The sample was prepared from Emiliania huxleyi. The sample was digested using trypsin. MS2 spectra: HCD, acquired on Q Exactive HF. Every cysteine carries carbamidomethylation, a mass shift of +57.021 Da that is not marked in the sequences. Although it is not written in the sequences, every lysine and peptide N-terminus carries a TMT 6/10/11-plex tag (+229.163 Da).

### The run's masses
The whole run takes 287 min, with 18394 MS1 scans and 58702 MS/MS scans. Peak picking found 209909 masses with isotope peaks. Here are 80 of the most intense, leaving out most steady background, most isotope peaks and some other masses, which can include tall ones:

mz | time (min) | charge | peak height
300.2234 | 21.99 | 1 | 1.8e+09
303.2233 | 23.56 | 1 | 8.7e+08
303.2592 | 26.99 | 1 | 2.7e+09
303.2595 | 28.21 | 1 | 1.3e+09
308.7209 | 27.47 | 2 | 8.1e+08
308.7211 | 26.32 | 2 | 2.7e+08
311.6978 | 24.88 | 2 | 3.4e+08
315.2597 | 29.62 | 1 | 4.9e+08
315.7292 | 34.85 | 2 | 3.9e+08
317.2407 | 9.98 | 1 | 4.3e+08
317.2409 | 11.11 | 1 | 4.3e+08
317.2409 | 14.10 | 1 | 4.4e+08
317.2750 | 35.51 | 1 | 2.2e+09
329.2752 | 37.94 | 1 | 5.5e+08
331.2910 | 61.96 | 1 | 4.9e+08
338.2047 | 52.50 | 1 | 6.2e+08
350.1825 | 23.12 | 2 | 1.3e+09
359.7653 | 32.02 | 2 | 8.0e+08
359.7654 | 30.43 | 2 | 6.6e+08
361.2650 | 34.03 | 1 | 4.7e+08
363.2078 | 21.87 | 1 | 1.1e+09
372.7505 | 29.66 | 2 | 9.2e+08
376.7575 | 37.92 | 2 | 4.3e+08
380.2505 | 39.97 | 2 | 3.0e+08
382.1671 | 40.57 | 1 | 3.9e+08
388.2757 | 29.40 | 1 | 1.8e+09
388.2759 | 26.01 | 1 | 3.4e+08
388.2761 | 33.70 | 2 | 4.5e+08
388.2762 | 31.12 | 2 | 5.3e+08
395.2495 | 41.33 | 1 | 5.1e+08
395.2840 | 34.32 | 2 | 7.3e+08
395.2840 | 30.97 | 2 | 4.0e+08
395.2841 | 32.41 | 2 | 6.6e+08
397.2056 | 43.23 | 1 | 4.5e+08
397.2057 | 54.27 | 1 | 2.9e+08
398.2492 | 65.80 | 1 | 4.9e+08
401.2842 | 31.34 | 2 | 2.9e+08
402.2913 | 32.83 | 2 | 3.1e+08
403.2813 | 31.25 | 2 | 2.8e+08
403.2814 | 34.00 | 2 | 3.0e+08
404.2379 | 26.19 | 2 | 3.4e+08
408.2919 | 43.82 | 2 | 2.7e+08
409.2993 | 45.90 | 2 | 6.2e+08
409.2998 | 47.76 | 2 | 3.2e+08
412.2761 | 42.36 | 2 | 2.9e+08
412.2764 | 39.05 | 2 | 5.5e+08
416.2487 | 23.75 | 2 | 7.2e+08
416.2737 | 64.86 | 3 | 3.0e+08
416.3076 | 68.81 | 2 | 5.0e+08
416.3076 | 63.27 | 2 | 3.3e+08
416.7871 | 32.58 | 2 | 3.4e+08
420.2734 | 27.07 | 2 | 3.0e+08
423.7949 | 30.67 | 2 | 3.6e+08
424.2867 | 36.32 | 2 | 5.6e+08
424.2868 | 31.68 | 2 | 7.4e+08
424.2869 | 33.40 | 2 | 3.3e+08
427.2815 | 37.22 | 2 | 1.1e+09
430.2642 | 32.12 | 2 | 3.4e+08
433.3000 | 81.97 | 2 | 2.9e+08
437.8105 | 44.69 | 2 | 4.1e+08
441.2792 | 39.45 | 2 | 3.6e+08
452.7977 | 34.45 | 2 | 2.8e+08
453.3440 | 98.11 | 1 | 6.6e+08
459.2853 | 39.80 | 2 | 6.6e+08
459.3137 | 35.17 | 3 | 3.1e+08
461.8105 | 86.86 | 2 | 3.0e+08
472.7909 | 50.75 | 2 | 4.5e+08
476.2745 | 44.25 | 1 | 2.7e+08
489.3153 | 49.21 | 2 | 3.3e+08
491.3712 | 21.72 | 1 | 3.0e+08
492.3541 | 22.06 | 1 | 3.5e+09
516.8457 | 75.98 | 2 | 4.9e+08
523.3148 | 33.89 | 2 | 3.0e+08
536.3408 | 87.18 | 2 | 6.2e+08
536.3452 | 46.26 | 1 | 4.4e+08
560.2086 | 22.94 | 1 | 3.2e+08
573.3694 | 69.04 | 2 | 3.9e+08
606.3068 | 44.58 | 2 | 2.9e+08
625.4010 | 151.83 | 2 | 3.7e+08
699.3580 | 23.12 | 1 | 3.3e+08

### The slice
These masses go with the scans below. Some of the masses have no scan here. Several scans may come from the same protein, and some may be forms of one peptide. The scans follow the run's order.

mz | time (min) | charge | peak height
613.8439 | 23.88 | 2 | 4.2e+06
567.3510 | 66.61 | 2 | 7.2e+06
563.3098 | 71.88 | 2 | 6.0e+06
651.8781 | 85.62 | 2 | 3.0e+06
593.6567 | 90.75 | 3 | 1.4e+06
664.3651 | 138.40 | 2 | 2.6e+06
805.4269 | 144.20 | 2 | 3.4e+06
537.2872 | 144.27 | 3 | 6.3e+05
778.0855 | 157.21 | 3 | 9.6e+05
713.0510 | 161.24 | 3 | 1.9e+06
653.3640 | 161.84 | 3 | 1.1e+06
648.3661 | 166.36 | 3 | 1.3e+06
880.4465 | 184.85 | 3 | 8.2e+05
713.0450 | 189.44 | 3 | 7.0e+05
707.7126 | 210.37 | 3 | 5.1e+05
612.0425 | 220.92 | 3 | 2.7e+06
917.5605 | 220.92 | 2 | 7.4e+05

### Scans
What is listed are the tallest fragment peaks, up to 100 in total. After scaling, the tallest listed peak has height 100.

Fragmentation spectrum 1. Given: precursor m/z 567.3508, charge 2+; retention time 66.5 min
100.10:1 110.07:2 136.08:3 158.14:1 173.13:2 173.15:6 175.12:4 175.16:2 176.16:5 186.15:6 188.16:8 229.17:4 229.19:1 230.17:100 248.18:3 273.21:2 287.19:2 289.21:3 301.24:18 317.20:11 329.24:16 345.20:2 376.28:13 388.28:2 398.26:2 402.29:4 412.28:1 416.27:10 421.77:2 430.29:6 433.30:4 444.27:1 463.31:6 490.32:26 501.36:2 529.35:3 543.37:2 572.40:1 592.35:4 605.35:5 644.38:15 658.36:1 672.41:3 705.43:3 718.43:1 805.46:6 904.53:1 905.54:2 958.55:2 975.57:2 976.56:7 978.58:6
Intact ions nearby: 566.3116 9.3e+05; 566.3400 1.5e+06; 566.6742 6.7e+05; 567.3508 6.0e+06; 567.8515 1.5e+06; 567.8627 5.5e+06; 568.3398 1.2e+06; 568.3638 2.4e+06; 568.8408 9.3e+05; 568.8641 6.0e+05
What each peak is: tag ion = 230.17, a1 = 301.24, b1 = 329.24, y1 = 376.28, a2 = 388.28, b2-H2O = 398.26, b2 = 416.27, y2 = 433.30, y3 = 490.32, a3 = 501.36, b3 = 529.35, y4 = 605.35, b4 = 644.38, y5 = 718.43, y6 = 805.46
Top hit: VSLDGGK
How sure: confident
Could also be: nothing close
Protein: C2 domain-containing protein (EMIHUDRAFT_111026, R1FHL7)

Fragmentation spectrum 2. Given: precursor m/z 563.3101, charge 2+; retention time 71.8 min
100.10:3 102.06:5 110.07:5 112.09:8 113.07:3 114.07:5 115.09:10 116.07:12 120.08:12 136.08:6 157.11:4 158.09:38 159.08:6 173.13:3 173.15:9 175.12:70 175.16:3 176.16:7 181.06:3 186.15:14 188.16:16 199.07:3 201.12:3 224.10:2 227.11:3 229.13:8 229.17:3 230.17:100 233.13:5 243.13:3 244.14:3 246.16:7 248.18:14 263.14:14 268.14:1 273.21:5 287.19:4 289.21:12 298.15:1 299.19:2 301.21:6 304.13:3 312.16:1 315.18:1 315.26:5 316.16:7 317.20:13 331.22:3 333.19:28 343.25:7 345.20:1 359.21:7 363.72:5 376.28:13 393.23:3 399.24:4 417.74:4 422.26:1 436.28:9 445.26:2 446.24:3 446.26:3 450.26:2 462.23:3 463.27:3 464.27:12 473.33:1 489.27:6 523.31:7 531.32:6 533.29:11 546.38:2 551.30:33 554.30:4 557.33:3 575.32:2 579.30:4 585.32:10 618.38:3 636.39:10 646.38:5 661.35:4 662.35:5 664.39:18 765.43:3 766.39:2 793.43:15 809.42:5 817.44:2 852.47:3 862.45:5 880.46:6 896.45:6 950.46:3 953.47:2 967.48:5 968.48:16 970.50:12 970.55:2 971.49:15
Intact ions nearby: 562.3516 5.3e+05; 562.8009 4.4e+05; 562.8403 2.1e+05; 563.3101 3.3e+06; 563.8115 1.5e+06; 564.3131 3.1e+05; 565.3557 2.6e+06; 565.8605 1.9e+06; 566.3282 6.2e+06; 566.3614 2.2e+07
What each peak is: immonium E = 102.06, immonium R-NH3 = 112.09, immonium F = 120.08, y1-H2O = 157.11, y1-NH3 = 158.09, int. SA = 159.08, int. SL-CO = 173.13, y1 = 175.12, int. SL = 201.12, y2-NH3 = 229.13, tag ion = 230.17, int. LE = 243.13, y2 = 246.16, a1 = 289.21, y3-H2O = 315.18, y3-NH3 = 316.16, b1 = 317.20, y3 = 333.19, a2 = 436.28, b2-H2O = 446.26, y4 = 462.23, b2 = 464.27, a3 = 523.31, b3-H2O = 533.29, b3 = 551.30, precursor-H2O^2+ = 554.30, y5 = 575.32, a4 = 636.39, b4-H2O = 646.38, y6 = 662.35, b4 = 664.39, a5 = 765.43, b5 = 793.43, y7 = 809.42, a6 = 852.47, b6-H2O = 862.45, b6 = 880.46
Top hit: SFSLESAR
How sure: confident
Could also be: nothing close
Protein: C2 domain-containing protein (EMIHUDRAFT_111026, R1FHL7)

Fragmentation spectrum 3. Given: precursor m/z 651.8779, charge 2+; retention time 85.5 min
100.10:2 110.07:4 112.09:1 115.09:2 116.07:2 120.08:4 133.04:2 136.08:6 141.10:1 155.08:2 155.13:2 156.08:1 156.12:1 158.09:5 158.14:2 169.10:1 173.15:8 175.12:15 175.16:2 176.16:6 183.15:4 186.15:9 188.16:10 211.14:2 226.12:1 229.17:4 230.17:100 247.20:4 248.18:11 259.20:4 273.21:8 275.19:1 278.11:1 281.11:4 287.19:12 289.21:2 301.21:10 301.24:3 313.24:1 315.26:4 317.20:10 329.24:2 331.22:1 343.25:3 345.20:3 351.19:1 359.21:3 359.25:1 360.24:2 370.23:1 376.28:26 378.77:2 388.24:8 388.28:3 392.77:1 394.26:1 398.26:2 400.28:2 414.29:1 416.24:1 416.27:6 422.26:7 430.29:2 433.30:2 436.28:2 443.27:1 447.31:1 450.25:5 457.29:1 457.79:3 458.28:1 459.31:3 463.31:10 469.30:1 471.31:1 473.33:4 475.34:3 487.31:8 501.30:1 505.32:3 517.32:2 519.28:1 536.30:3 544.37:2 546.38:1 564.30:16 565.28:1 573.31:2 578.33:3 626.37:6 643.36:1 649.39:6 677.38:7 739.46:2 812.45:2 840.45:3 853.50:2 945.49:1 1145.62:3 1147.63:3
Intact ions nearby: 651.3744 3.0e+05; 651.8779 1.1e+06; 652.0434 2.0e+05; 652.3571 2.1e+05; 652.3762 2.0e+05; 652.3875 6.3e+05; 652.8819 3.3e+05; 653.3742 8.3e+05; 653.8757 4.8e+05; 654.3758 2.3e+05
What each peak is: immonium Y = 136.08, tag ion = 230.17, a1 = 259.20, b1 = 287.19, y1-NH3 = 359.25, y4^2+ = 370.23, y1 = 376.28, a2 = 422.26, b2 = 450.25, y2 = 463.31, a3 = 536.30, b3 = 564.30, y3 = 626.37, precursor-NH3^2+ = 643.36, a4 = 649.39, b4 = 677.38, y4 = 739.46, a5 = 812.45, b5 = 840.45, y5 = 853.50
Top hit: GYNLYSK
How sure: confident
Could also be: nothing close
Protein: C2 domain-containing protein (EMIHUDRAFT_111026, R1FHL7)

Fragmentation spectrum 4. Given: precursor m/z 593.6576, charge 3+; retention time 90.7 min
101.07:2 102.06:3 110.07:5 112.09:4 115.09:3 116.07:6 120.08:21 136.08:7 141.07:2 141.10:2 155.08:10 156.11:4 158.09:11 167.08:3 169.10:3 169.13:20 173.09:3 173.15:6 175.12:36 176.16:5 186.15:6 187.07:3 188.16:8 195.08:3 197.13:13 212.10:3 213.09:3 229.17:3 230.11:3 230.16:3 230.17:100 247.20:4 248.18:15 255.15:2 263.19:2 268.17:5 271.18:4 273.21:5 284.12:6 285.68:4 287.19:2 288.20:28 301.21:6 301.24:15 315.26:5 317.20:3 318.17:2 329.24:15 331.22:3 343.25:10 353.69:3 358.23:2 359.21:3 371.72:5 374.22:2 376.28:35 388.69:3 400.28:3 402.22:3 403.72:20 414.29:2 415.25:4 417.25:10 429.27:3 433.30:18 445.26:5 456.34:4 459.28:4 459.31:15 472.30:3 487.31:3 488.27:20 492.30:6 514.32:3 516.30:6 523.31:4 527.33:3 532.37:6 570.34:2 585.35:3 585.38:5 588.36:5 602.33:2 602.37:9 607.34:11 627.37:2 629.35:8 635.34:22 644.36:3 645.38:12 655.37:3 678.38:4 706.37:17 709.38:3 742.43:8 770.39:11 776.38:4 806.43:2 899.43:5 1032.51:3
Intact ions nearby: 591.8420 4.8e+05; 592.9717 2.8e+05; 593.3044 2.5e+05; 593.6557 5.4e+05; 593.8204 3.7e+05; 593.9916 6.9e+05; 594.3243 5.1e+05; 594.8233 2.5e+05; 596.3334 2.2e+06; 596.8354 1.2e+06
What each peak is: immonium E = 102.06, immonium F = 120.08, tag ion = 230.17, b1 = 287.19, y3-NH3^2+ = 318.17, y5-CH4SO^2+ = 371.72, b2 = 374.22, y1 = 376.28, y5^2+ = 403.72, y2-CH4SO = 459.31, b3 = 488.27, y2 = 523.31, y3-CH4SO = 588.36, a4 = 607.34, b4 = 635.34, y4-CH4SO = 645.38, a5 = 678.38, b5 = 706.37, y4 = 709.38, y5-CH4SO = 742.43, y5 = 806.43
Top hit: GSNFAPVAPGEM[Oxidation]K
How sure: confident
Could also be: nothing close
Protein: C2 domain-containing protein (EMIHUDRAFT_111026, R1FHL7)

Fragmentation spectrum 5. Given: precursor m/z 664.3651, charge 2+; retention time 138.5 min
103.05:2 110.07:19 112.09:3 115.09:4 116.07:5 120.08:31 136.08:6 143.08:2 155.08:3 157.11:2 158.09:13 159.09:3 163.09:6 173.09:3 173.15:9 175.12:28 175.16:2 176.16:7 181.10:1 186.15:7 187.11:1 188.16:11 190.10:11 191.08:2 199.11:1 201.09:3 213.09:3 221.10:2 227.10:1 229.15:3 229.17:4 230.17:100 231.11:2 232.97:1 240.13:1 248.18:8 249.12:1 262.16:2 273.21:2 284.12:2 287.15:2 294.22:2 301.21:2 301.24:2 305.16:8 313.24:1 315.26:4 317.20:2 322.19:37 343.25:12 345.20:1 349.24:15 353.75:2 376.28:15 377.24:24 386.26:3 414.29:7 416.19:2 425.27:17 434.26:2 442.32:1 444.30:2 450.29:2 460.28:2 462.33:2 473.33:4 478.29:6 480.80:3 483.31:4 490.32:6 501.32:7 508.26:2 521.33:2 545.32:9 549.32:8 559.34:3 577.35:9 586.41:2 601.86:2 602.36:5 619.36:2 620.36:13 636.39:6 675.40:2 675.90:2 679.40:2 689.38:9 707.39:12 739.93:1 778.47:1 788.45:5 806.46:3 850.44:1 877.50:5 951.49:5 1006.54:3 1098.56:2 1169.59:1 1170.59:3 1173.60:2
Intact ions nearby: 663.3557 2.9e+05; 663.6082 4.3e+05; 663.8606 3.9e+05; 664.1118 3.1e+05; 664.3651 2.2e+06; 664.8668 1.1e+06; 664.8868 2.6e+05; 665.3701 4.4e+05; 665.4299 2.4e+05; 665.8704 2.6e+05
What each peak is: immonium R-NH3 = 112.09, immonium F = 120.08, y1-H2O = 157.11, y1-NH3 = 158.09, y1 = 175.12, tag ion = 230.17, y2-NH3 = 305.16, y2 = 322.19, a1 = 349.24, b1 = 377.24, a2 = 450.29, b2-H2O = 460.28, b2 = 478.29, a3 = 521.33, b3 = 549.32, b4 = 620.36, a5 = 679.40, b5-H2O = 689.38, b5 = 707.39, a6 = 778.47, b6-H2O = 788.45, b6 = 806.46, y8 = 850.44, b7 = 877.50, y9 = 951.49, b8 = 1006.54
Top hit: FTAASVAEFR
How sure: confident
Could also be: nothing close
Protein: C2 domain-containing protein (EMIHUDRAFT_111026, R1FHL7)

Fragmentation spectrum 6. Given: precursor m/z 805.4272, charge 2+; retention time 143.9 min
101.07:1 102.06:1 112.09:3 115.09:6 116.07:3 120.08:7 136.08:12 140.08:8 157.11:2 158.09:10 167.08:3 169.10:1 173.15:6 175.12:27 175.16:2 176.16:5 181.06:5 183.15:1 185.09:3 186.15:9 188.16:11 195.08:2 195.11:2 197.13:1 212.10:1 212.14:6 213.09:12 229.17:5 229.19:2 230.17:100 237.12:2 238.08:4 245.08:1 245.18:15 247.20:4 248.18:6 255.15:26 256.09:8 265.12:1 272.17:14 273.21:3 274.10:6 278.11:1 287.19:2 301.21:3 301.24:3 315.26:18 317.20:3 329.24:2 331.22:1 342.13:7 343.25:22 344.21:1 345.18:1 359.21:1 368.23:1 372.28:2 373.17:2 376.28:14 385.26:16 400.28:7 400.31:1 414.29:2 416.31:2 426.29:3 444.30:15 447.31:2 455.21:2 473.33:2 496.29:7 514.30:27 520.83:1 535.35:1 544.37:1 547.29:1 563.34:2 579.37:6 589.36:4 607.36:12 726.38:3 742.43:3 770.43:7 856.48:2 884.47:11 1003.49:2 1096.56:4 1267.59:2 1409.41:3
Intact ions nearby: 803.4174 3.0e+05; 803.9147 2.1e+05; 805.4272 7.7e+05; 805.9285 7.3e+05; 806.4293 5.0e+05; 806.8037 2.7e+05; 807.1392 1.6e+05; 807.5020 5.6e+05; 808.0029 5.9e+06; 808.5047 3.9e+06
What each peak is: immonium E = 102.06, immonium R-NH3 = 112.09, immonium Y = 136.08, y1-H2O = 157.11, y1-NH3 = 158.09, y1 = 175.12, int. PD-CO = 185.09, int. NP = 212.10, int. PD = 213.09, tag ion = 230.17, int. TY-CO = 237.12, int. DE = 245.08, y2-NH3 = 255.15, int. TY = 265.12, y2 = 272.17, int. YN = 278.11, a1 = 315.26, int. PDE = 342.13, b1 = 343.25, y3-NH3 = 368.23, y3 = 385.26, a2 = 416.31, b2-H2O = 426.29, b2 = 444.30, int. PDEL = 455.21, y4-H2O = 496.29, y4 = 514.30, a3 = 579.37, b3-H2O = 589.36, b3 = 607.36, y6 = 726.38, a4 = 742.43, b4 = 770.43, a5 = 856.48, b5 = 884.47, y8 = 1003.49, b7 = 1096.56, y10 = 1267.59
Top hit: LTYYNPDELPR
How sure: confident
Could also be: nothing close
Protein: C2 domain-containing protein (EMIHUDRAFT_111026, R1FHL7)

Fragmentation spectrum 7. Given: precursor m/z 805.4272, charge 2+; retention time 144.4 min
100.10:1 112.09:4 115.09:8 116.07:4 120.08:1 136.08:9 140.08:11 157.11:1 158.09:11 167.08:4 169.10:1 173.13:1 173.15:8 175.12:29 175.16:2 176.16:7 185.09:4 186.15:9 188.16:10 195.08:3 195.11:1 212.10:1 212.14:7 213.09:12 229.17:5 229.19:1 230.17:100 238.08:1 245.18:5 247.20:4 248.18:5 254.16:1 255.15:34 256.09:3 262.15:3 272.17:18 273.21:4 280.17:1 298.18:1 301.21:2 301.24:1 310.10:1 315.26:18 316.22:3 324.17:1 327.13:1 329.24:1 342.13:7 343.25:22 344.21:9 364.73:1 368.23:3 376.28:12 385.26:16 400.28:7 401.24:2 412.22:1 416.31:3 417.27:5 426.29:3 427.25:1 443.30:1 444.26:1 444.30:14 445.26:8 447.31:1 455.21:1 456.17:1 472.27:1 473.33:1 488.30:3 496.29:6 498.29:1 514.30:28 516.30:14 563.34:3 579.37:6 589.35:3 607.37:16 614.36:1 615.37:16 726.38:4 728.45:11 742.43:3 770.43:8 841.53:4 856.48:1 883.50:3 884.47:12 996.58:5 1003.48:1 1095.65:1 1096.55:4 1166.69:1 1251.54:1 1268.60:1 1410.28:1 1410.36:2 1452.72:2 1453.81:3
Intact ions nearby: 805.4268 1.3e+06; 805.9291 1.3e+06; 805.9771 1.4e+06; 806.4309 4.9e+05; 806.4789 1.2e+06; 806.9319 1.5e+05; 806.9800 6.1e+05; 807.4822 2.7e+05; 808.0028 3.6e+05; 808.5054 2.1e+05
Same precursor as scan 6. The peaks in common include that scan's b5, b7, y1, y2, y3, y4, y6 and y8.
What each peak is: immonium R-NH3 = 112.09, immonium Y = 136.08, y1-H2O = 157.11, y1-NH3 = 158.09, y1 = 175.12, int. PD-CO = 185.09, int. NP = 212.10, int. PD = 213.09, tag ion = 230.17, y2-H2O = 254.16, y2-NH3 = 255.15, y2 = 272.17, a1 = 315.26, int. NPD = 327.13, int. PDE = 342.13, b1 = 343.25, y3-NH3 = 368.23, y3 = 385.26, a2 = 416.31, b2-H2O = 426.29, b2 = 444.30, int. PDEL = 455.21, int. NPDE = 456.17, y4-H2O = 496.29, y4 = 514.30, a3 = 579.37, b3-H2O = 589.35, b3 = 607.37, y6 = 726.38, a4 = 742.43, b4 = 770.43, a5 = 856.48, b5 = 884.47, y8 = 1003.48, b7 = 1096.55
Top hit: LTYYNPDELPR
How sure: confident
Could also be: nothing close
Protein: C2 domain-containing protein (EMIHUDRAFT_111026, R1FHL7)
Probable co-eluting peptide: NTAVILPSLNSPR (2+), giving b2 = 445.26, b3 = 516.30, b4 = 615.37, b5 = 728.45, b6 = 841.53, y8 = 883.50, y9 = 996.58, y10 = 1095.65, y11 = 1166.69

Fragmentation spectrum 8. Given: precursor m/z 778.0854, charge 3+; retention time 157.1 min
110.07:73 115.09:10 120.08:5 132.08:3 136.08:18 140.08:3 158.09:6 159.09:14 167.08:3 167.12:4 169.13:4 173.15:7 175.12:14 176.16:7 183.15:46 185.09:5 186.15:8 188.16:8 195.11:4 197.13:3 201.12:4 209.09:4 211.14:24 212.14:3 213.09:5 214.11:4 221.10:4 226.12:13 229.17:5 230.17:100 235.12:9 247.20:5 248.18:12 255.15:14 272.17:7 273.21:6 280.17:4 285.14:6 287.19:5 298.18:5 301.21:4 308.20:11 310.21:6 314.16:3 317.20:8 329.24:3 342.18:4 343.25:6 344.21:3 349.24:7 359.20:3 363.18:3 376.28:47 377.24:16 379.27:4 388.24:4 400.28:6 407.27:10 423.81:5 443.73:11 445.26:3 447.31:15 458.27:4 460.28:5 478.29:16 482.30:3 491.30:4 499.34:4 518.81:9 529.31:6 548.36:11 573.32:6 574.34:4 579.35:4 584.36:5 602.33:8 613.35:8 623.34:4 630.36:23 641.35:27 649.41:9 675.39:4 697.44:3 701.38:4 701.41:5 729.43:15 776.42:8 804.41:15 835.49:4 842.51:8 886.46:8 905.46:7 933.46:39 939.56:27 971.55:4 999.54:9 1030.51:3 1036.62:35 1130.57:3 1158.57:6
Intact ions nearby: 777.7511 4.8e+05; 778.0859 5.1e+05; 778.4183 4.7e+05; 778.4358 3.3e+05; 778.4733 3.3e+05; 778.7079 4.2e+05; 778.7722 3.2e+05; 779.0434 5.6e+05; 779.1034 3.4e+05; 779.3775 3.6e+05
What each peak is: immonium H = 110.07, immonium F = 120.08, immonium Y = 136.08, y1-NH3 = 158.09, int. SP-H2O = 167.08, int. PP-CO = 167.12, y1 = 175.12, int. PI-CO = 183.15, int. SP = 185.09, int. PP = 195.11, int. VT = 201.12, int. PI = 211.14, int. PQ = 226.12, tag ion = 230.17, int. HP = 235.12, y2-NH3 = 255.15, y2 = 272.17, int. PPI = 308.20, int. PIV = 310.21, y3-NH3 = 342.18, a1 = 349.24, y3 = 359.20, int. PQH = 363.18, b1 = 377.24, int. PPIV = 407.27, y4 = 458.27, b2-H2O = 460.28, b2 = 478.29, int. PIVTA = 482.30, y10^2+ = 518.81, y5 = 529.31, int. PPIVTA = 579.35, a3 = 613.35, b3-H2O = 623.34, y6 = 630.36, b3 = 641.35, y7 = 729.43, a4 = 776.42, b4 = 804.41, y8 = 842.51, a5 = 905.46, b5 = 933.46, y9 = 939.56, b6 = 1030.51, y10 = 1036.62, a7 = 1130.57, b7 = 1158.57
Top hit: FTYYEPQHPPIVTAVSPR picked at isotope +1
How sure: confident
Could also be: nothing close
Protein: C2 domain-containing protein (EMIHUDRAFT_111026, R1FHL7)

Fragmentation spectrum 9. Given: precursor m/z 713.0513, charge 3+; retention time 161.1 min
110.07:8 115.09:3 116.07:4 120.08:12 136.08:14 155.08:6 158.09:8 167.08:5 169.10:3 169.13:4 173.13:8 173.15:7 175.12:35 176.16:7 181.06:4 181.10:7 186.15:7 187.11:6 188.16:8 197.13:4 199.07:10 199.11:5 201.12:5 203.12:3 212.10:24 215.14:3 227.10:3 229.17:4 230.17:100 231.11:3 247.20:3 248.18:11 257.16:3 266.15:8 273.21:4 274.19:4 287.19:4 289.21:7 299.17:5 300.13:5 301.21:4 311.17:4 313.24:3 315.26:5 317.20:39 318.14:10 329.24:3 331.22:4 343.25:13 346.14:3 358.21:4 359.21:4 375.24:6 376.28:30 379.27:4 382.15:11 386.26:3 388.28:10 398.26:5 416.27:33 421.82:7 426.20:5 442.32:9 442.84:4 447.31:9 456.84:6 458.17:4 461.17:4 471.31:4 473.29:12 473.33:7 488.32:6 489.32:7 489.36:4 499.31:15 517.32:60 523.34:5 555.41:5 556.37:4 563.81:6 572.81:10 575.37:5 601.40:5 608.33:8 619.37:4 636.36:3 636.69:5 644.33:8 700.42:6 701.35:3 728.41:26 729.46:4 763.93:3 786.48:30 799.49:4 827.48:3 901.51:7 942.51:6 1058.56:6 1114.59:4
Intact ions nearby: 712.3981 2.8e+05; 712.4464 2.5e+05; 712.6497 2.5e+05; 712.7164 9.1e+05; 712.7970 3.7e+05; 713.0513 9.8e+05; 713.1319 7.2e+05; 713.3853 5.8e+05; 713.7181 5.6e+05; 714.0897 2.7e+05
What each peak is: immonium F = 120.08, y1-NH3 = 158.09, y1 = 175.12, tag ion = 230.17, y2-NH3 = 257.16, y2 = 274.19, a1 = 289.21, int. GGAL = 299.17, y5^2+ = 301.21, int. PNV = 311.17, b1 = 317.20, y3-NH3 = 358.21, y3 = 375.24, a2 = 388.28, b2-H2O = 398.26, b2 = 416.27, int. PNVD = 426.20, y4 = 488.32, a3 = 489.32, b3-H2O = 499.31, b3 = 517.32, y5 = 601.40, a5 = 700.42, b5 = 728.41, y7 = 729.46, y8 = 786.48, a6 = 799.49, b6 = 827.48, y9 = 901.51, b7 = 942.51
Top hit: SVTPNVDM[Oxidation]FDGGALLTVR
How sure: fairly confident
Could also be: nothing close
Protein: C2 domain-containing protein (EMIHUDRAFT_111026, R1FHL7)

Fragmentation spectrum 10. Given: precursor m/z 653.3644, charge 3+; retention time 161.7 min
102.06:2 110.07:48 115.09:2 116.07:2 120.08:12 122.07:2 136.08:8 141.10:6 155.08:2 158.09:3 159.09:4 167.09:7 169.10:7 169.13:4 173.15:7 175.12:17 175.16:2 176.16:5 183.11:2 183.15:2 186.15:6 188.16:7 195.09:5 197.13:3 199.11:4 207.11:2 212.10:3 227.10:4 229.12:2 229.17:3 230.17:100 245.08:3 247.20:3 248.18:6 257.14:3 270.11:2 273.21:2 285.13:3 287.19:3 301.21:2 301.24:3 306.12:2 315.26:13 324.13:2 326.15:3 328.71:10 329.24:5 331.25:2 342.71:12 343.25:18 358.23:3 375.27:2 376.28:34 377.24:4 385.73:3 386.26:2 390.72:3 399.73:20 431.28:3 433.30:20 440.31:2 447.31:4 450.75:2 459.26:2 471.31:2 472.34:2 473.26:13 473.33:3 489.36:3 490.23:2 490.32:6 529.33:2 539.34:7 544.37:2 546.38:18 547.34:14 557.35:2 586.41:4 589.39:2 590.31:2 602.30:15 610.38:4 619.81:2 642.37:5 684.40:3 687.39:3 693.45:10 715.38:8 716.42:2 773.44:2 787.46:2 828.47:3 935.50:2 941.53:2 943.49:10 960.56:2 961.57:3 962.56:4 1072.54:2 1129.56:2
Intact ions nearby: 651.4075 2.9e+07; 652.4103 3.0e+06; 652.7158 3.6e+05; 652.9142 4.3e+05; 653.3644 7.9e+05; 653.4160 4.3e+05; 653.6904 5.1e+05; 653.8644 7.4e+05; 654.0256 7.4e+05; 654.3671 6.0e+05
What each peak is: immonium H = 110.07, immonium F = 120.08, immonium Y = 136.08, tag ion = 230.17, a1 = 315.26, b4^2+ = 342.71, b1 = 343.25, y1 = 376.28, b5-H2O^2+ = 390.72, b5^2+ = 399.73, b6^2+ = 473.26, b2 = 490.32, b3-H2O = 529.33, y2 = 539.34, b3 = 547.34, y3 = 610.38, b4 = 684.40, y4 = 773.44, y6 = 941.53
Top hit: LFGHNFAPAYAYK picked at isotope +1
How sure: confident
Could also be: nothing close
Protein: C2 domain-containing protein (EMIHUDRAFT_111026, R1FHL7)

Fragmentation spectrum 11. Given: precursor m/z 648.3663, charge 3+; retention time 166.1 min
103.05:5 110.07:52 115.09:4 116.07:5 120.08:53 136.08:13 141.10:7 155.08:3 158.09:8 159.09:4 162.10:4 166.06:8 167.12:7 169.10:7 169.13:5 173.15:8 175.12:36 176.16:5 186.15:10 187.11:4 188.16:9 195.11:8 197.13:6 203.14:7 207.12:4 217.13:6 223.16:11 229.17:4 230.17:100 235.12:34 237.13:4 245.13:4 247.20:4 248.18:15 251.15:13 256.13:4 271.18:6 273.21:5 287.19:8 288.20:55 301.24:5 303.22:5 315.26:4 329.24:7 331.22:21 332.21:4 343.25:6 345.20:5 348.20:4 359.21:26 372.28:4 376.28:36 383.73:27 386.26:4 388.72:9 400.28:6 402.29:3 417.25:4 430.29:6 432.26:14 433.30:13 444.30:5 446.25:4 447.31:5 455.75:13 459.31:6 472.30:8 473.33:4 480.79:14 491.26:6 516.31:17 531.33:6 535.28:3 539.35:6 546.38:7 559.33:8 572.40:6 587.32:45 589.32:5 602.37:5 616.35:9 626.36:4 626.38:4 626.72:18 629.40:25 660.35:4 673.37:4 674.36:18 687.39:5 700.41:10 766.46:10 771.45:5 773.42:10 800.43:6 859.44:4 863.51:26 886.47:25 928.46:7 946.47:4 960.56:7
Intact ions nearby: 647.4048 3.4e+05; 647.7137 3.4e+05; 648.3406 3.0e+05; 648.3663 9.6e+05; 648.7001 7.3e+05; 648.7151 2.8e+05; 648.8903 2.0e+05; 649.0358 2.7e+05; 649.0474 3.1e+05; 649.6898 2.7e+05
What each peak is: immonium H = 110.07, y1-NH3 = 158.09, y1 = 175.12, tag ion = 230.17, y2-NH3 = 271.18, y2 = 288.20, a1 = 331.22, int. PHL = 348.20, b1 = 359.21, y6^2+ = 383.73, y3 = 417.25, y7^2+ = 432.26, a2 = 444.30, b2 = 472.30, y8^2+ = 480.79, y4 = 516.31, a3 = 559.33, b3 = 587.32, y5 = 629.40, int. PPHLVE = 673.37, b4 = 700.41, y6 = 766.46, b5 = 771.45, y7 = 863.51, b6 = 886.47, y8 = 960.56
Top hit: EIDLADPPPHLVEIR
How sure: confident
Could also be: nothing close
Protein: C2 domain-containing protein (EMIHUDRAFT_111026, R1FHL7)

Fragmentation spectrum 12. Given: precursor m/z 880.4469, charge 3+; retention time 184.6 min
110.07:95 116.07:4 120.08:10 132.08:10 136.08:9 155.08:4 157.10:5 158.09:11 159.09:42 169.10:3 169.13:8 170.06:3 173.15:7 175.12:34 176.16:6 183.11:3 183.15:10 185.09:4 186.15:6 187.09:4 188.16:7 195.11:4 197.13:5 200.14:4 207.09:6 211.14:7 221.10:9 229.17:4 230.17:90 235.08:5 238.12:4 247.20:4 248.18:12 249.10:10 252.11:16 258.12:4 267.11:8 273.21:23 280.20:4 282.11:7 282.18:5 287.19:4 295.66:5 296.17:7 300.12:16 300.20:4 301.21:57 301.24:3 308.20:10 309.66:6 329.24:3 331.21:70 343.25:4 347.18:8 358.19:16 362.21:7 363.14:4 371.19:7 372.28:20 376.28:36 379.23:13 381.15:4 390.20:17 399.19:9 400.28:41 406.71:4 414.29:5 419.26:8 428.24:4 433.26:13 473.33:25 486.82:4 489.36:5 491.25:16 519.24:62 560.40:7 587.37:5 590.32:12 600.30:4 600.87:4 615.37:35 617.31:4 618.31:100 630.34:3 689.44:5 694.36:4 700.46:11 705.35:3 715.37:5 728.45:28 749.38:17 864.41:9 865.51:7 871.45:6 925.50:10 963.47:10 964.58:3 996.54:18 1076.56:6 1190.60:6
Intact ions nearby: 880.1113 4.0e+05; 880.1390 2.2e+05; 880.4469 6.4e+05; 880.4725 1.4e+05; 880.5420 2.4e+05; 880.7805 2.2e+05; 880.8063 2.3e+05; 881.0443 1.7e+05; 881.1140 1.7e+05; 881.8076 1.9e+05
What each peak is: immonium H = 110.07, int. GV = 157.10, y1-NH3 = 158.09, immonium W = 159.09, int. VP-CO = 169.13, y1 = 175.12, int. PL-CO = 183.15, int. PP = 195.11, int. VP = 197.13, int. PL = 211.14, tag ion = 230.17, int. EH-H2O = 249.10, int. HN = 252.11, int. AW = 258.12, int. EH = 267.11, int. PLA = 282.18, int. PPL = 308.20, y3 = 331.21, a1 = 362.21, int. EHN-H2O = 363.14, int. PPLA = 379.23, int. EHN = 381.15, b1 = 390.20, a2 = 491.25, b2 = 519.24, a3 = 590.32, b3-H2O = 600.30, b3 = 618.31, int. PPLAWE = 694.36, b4 = 715.37, y7 = 749.38, y8 = 864.41, b6 = 925.50, y9 = 963.47, b7 = 996.54, y10 = 1076.56, y11 = 1190.60
Top hit: CEVPPLAWEHNLVDTTTDGVR picked at isotope +1
How sure: confident
Could also be: nothing close
Protein: C2 domain-containing protein (EMIHUDRAFT_111026, R1FHL7)

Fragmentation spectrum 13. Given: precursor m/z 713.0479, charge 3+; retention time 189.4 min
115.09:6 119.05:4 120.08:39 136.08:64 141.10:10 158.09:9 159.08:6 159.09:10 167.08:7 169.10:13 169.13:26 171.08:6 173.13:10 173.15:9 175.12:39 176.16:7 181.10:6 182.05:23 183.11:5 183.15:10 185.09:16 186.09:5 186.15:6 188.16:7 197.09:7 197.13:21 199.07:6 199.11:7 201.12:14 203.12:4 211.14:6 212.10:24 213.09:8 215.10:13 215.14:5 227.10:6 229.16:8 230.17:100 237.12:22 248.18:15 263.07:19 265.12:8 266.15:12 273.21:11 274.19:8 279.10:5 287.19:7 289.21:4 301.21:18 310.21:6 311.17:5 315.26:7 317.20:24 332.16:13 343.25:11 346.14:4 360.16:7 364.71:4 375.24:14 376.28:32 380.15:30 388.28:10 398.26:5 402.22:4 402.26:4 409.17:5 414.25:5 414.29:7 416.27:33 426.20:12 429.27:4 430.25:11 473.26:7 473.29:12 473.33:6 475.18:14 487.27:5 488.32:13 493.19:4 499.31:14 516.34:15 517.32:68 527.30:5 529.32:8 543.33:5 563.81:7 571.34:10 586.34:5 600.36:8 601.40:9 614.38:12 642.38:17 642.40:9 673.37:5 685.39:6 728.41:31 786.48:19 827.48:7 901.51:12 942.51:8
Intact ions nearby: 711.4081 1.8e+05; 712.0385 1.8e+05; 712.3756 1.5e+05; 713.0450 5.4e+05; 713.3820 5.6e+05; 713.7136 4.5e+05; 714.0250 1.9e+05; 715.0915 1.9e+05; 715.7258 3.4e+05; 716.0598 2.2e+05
Same precursor as scan 9, but 28 min later. Recurring here: scan 9's y1, y2, y3, y4, y5, y5^2+, y8 and y9.
What each peak is: immonium F = 120.08, y1-NH3 = 158.09, y1 = 175.12, int. GGA = 186.09, tag ion = 230.17, y2 = 274.19, a1 = 289.21, y5^2+ = 301.21, int. PNV = 311.17, b1 = 317.20, y3 = 375.24, a2 = 388.28, b2-H2O = 398.26, b2 = 416.27, int. PNVD = 426.20, y4 = 488.32, b3-H2O = 499.31, b3 = 517.32, y5 = 601.40, b5 = 728.41, y8 = 786.48, b6 = 827.48, y9 = 901.51, b7 = 942.51
Top hit: SVTPNVDM[Oxidation]FDGGALLTVR
How sure: confident
Could also be: nothing close
Protein: C2 domain-containing protein (EMIHUDRAFT_111026, R1FHL7)

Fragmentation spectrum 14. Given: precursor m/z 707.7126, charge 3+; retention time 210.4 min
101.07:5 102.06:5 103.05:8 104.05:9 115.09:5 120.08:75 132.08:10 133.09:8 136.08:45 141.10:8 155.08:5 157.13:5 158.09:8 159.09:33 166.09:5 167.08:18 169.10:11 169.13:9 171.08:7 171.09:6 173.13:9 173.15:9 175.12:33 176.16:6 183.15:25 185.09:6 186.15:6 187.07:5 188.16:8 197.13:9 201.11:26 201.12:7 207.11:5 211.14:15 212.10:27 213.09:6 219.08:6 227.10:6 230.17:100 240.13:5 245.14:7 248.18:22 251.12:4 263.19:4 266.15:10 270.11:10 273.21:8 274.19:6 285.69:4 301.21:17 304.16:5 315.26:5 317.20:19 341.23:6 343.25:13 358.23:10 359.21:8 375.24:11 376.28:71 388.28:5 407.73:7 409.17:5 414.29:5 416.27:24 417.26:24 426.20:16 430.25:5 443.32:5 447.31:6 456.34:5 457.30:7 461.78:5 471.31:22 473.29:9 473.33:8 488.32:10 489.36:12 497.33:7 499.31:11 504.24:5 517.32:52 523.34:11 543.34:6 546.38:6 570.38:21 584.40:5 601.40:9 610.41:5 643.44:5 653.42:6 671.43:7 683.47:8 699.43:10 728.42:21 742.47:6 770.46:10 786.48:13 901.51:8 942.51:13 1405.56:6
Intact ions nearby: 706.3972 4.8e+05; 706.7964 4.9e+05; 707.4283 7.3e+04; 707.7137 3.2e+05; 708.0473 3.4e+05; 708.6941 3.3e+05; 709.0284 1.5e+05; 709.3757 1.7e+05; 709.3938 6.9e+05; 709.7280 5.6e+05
Relative to scan 13, the neutral mass is about 16.01 Da lighter. Recurring here: scan 13's y1, y2, y3, y4, y5, y5^2+, y8 and y9.
What each peak is: immonium M = 104.05, immonium F = 120.08, y1-NH3 = 158.09, y1 = 175.12, tag ion = 230.17, y2 = 274.19, y5^2+ = 301.21, b1 = 317.20, y3 = 375.24, a2 = 388.28, b2 = 416.27, int. PNVD = 426.20, y4 = 488.32, b3-H2O = 499.31, b3 = 517.32, y5 = 601.40, b5 = 728.42, y8 = 786.48, y9 = 901.51, b7 = 942.51
Top hit: SVTPNVDMFDGGALLTVR
How sure: confident
Could also be: nothing close
Protein: C2 domain-containing protein (EMIHUDRAFT_111026, R1FHL7)

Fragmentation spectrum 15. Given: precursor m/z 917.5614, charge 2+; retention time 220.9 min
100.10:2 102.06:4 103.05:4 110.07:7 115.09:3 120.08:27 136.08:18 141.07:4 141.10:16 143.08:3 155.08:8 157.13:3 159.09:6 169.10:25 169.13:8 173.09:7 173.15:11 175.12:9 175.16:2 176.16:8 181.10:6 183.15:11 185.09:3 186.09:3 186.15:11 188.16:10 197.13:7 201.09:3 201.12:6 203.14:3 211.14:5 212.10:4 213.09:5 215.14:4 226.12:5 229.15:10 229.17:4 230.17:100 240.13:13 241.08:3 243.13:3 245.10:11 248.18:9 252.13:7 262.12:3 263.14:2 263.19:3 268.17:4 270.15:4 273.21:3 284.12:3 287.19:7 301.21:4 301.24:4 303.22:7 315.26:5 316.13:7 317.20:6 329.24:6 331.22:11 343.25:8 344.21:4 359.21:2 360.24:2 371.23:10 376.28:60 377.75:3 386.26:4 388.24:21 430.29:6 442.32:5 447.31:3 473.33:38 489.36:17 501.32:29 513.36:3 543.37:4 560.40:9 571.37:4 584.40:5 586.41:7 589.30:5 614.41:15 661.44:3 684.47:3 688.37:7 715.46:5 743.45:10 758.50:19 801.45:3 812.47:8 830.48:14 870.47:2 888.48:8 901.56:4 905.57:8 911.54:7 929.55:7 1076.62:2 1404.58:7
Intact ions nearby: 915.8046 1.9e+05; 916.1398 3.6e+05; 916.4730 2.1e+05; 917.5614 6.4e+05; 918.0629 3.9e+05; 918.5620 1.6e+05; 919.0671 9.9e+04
What each peak is: immonium E = 102.06, immonium F = 120.08, tag ion = 230.17, int. PTA-H2O = 252.13, int. PTA = 270.15, a1 = 303.22, b1 = 331.22, a2 = 360.24, y1 = 376.28, b2 = 388.24, a3 = 473.33, y2 = 489.36, b3 = 501.32, y3-NH3 = 543.37, y3 = 560.40, a4 = 586.41, b4 = 614.41, y4 = 661.44, a5 = 715.46, b5 = 743.45, y5 = 758.50, b6-H2O = 812.47, b6 = 830.48, a7 = 901.56, y6 = 905.57, b7-H2O = 911.54, b7 = 929.55, b8 = 1076.62
Top hit: TGLLESVFPTALK
How sure: confident
Could also be: nothing close
Protein: C2 domain-containing protein (EMIHUDRAFT_111026, R1FHL7)

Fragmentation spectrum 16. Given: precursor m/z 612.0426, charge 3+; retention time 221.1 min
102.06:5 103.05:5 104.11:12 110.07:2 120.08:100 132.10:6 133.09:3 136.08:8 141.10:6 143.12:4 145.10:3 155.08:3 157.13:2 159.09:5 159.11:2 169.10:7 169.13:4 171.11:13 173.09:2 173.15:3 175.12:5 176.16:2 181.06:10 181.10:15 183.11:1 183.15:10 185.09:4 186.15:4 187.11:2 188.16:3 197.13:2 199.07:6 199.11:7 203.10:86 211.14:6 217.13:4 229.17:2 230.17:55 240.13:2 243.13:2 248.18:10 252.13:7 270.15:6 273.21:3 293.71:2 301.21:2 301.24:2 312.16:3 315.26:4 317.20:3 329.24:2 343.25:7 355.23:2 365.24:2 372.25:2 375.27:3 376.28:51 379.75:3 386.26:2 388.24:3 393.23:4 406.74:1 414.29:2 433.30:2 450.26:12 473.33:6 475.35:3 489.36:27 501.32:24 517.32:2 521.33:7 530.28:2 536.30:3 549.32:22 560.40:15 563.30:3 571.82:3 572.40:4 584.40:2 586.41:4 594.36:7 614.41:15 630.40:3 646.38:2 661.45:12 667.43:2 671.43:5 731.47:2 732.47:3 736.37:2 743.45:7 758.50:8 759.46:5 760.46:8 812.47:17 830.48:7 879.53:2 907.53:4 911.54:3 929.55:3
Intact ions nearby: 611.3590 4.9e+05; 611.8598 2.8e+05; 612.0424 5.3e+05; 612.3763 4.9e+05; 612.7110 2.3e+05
Same neutral mass as scan 15, in a different charge state and at about the same time. Shared peaks include that scan's b5, b6, b7, y1, y2, y3, y4 and y5.
What each peak is: immonium E = 102.06, immonium F = 120.08, tag ion = 230.17, int. PTA-H2O = 252.13, int. PTA = 270.15, y1 = 376.28, y5^2+ = 379.75, b2 = 388.24, a3 = 473.33, y2 = 489.36, b3 = 501.32, y3 = 560.40, a4 = 586.41, b4 = 614.41, y4 = 661.45, b5 = 743.45, y5 = 758.50, b6-H2O = 812.47, b6 = 830.48, b7-H2O = 911.54, b7 = 929.55
Top hit: TGLLESVFPTALK
How sure: confident
Could also be: nothing close
Protein: C2 domain-containing protein (EMIHUDRAFT_111026, R1FHL7)

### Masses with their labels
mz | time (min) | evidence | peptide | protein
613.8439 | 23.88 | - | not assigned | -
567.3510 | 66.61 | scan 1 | VSLDGGK | C2 domain-containing protein (R1FHL7)
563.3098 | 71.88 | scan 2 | SFSLESAR | C2 domain-containing protein (R1FHL7)
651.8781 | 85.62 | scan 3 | GYNLYSK | C2 domain-containing protein (R1FHL7)
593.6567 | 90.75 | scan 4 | GSNFAPVAPGEM[Oxidation]K | C2 domain-containing protein (R1FHL7)
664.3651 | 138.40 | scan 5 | FTAASVAEFR | C2 domain-containing protein (R1FHL7)
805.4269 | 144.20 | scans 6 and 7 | LTYYNPDELPR | C2 domain-containing protein (R1FHL7)
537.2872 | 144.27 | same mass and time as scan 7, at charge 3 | LTYYNPDELPR | C2 domain-containing protein (R1FHL7)
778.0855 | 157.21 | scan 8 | FTYYEPQHPPIVTAVSPR picked at isotope +1 | C2 domain-containing protein (R1FHL7)
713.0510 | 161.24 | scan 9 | SVTPNVDM[Oxidation]FDGGALLTVR | C2 domain-containing protein (R1FHL7)
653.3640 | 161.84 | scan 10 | LFGHNFAPAYAYK picked at isotope +1 | C2 domain-containing protein (R1FHL7)
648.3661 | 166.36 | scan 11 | EIDLADPPPHLVEIR | C2 domain-containing protein (R1FHL7)
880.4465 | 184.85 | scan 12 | CEVPPLAWEHNLVDTTTDGVR picked at isotope +1 | C2 domain-containing protein (R1FHL7)
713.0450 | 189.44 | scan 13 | SVTPNVDM[Oxidation]FDGGALLTVR | C2 domain-containing protein (R1FHL7)
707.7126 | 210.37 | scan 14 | SVTPNVDMFDGGALLTVR | C2 domain-containing protein (R1FHL7)
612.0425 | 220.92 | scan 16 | TGLLESVFPTALK | C2 domain-containing protein (R1FHL7)
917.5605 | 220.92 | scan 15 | TGLLESVFPTALK | C2 domain-containing protein (R1FHL7)

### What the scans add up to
- Scans 1, 2, 3, 4, 5, 6, 7, 8, 9, 10, 11, 12, 13, 14, 15 and 16: 12 peptides of C2 domain-containing protein (EMIHUDRAFT_111026, R1FHL7). These scans cover residues 132-144, 515-524, 585-595, 672-719, 753-773, 811-823, 834-840, 942-954 and 1033-1050 of its 2296 residues.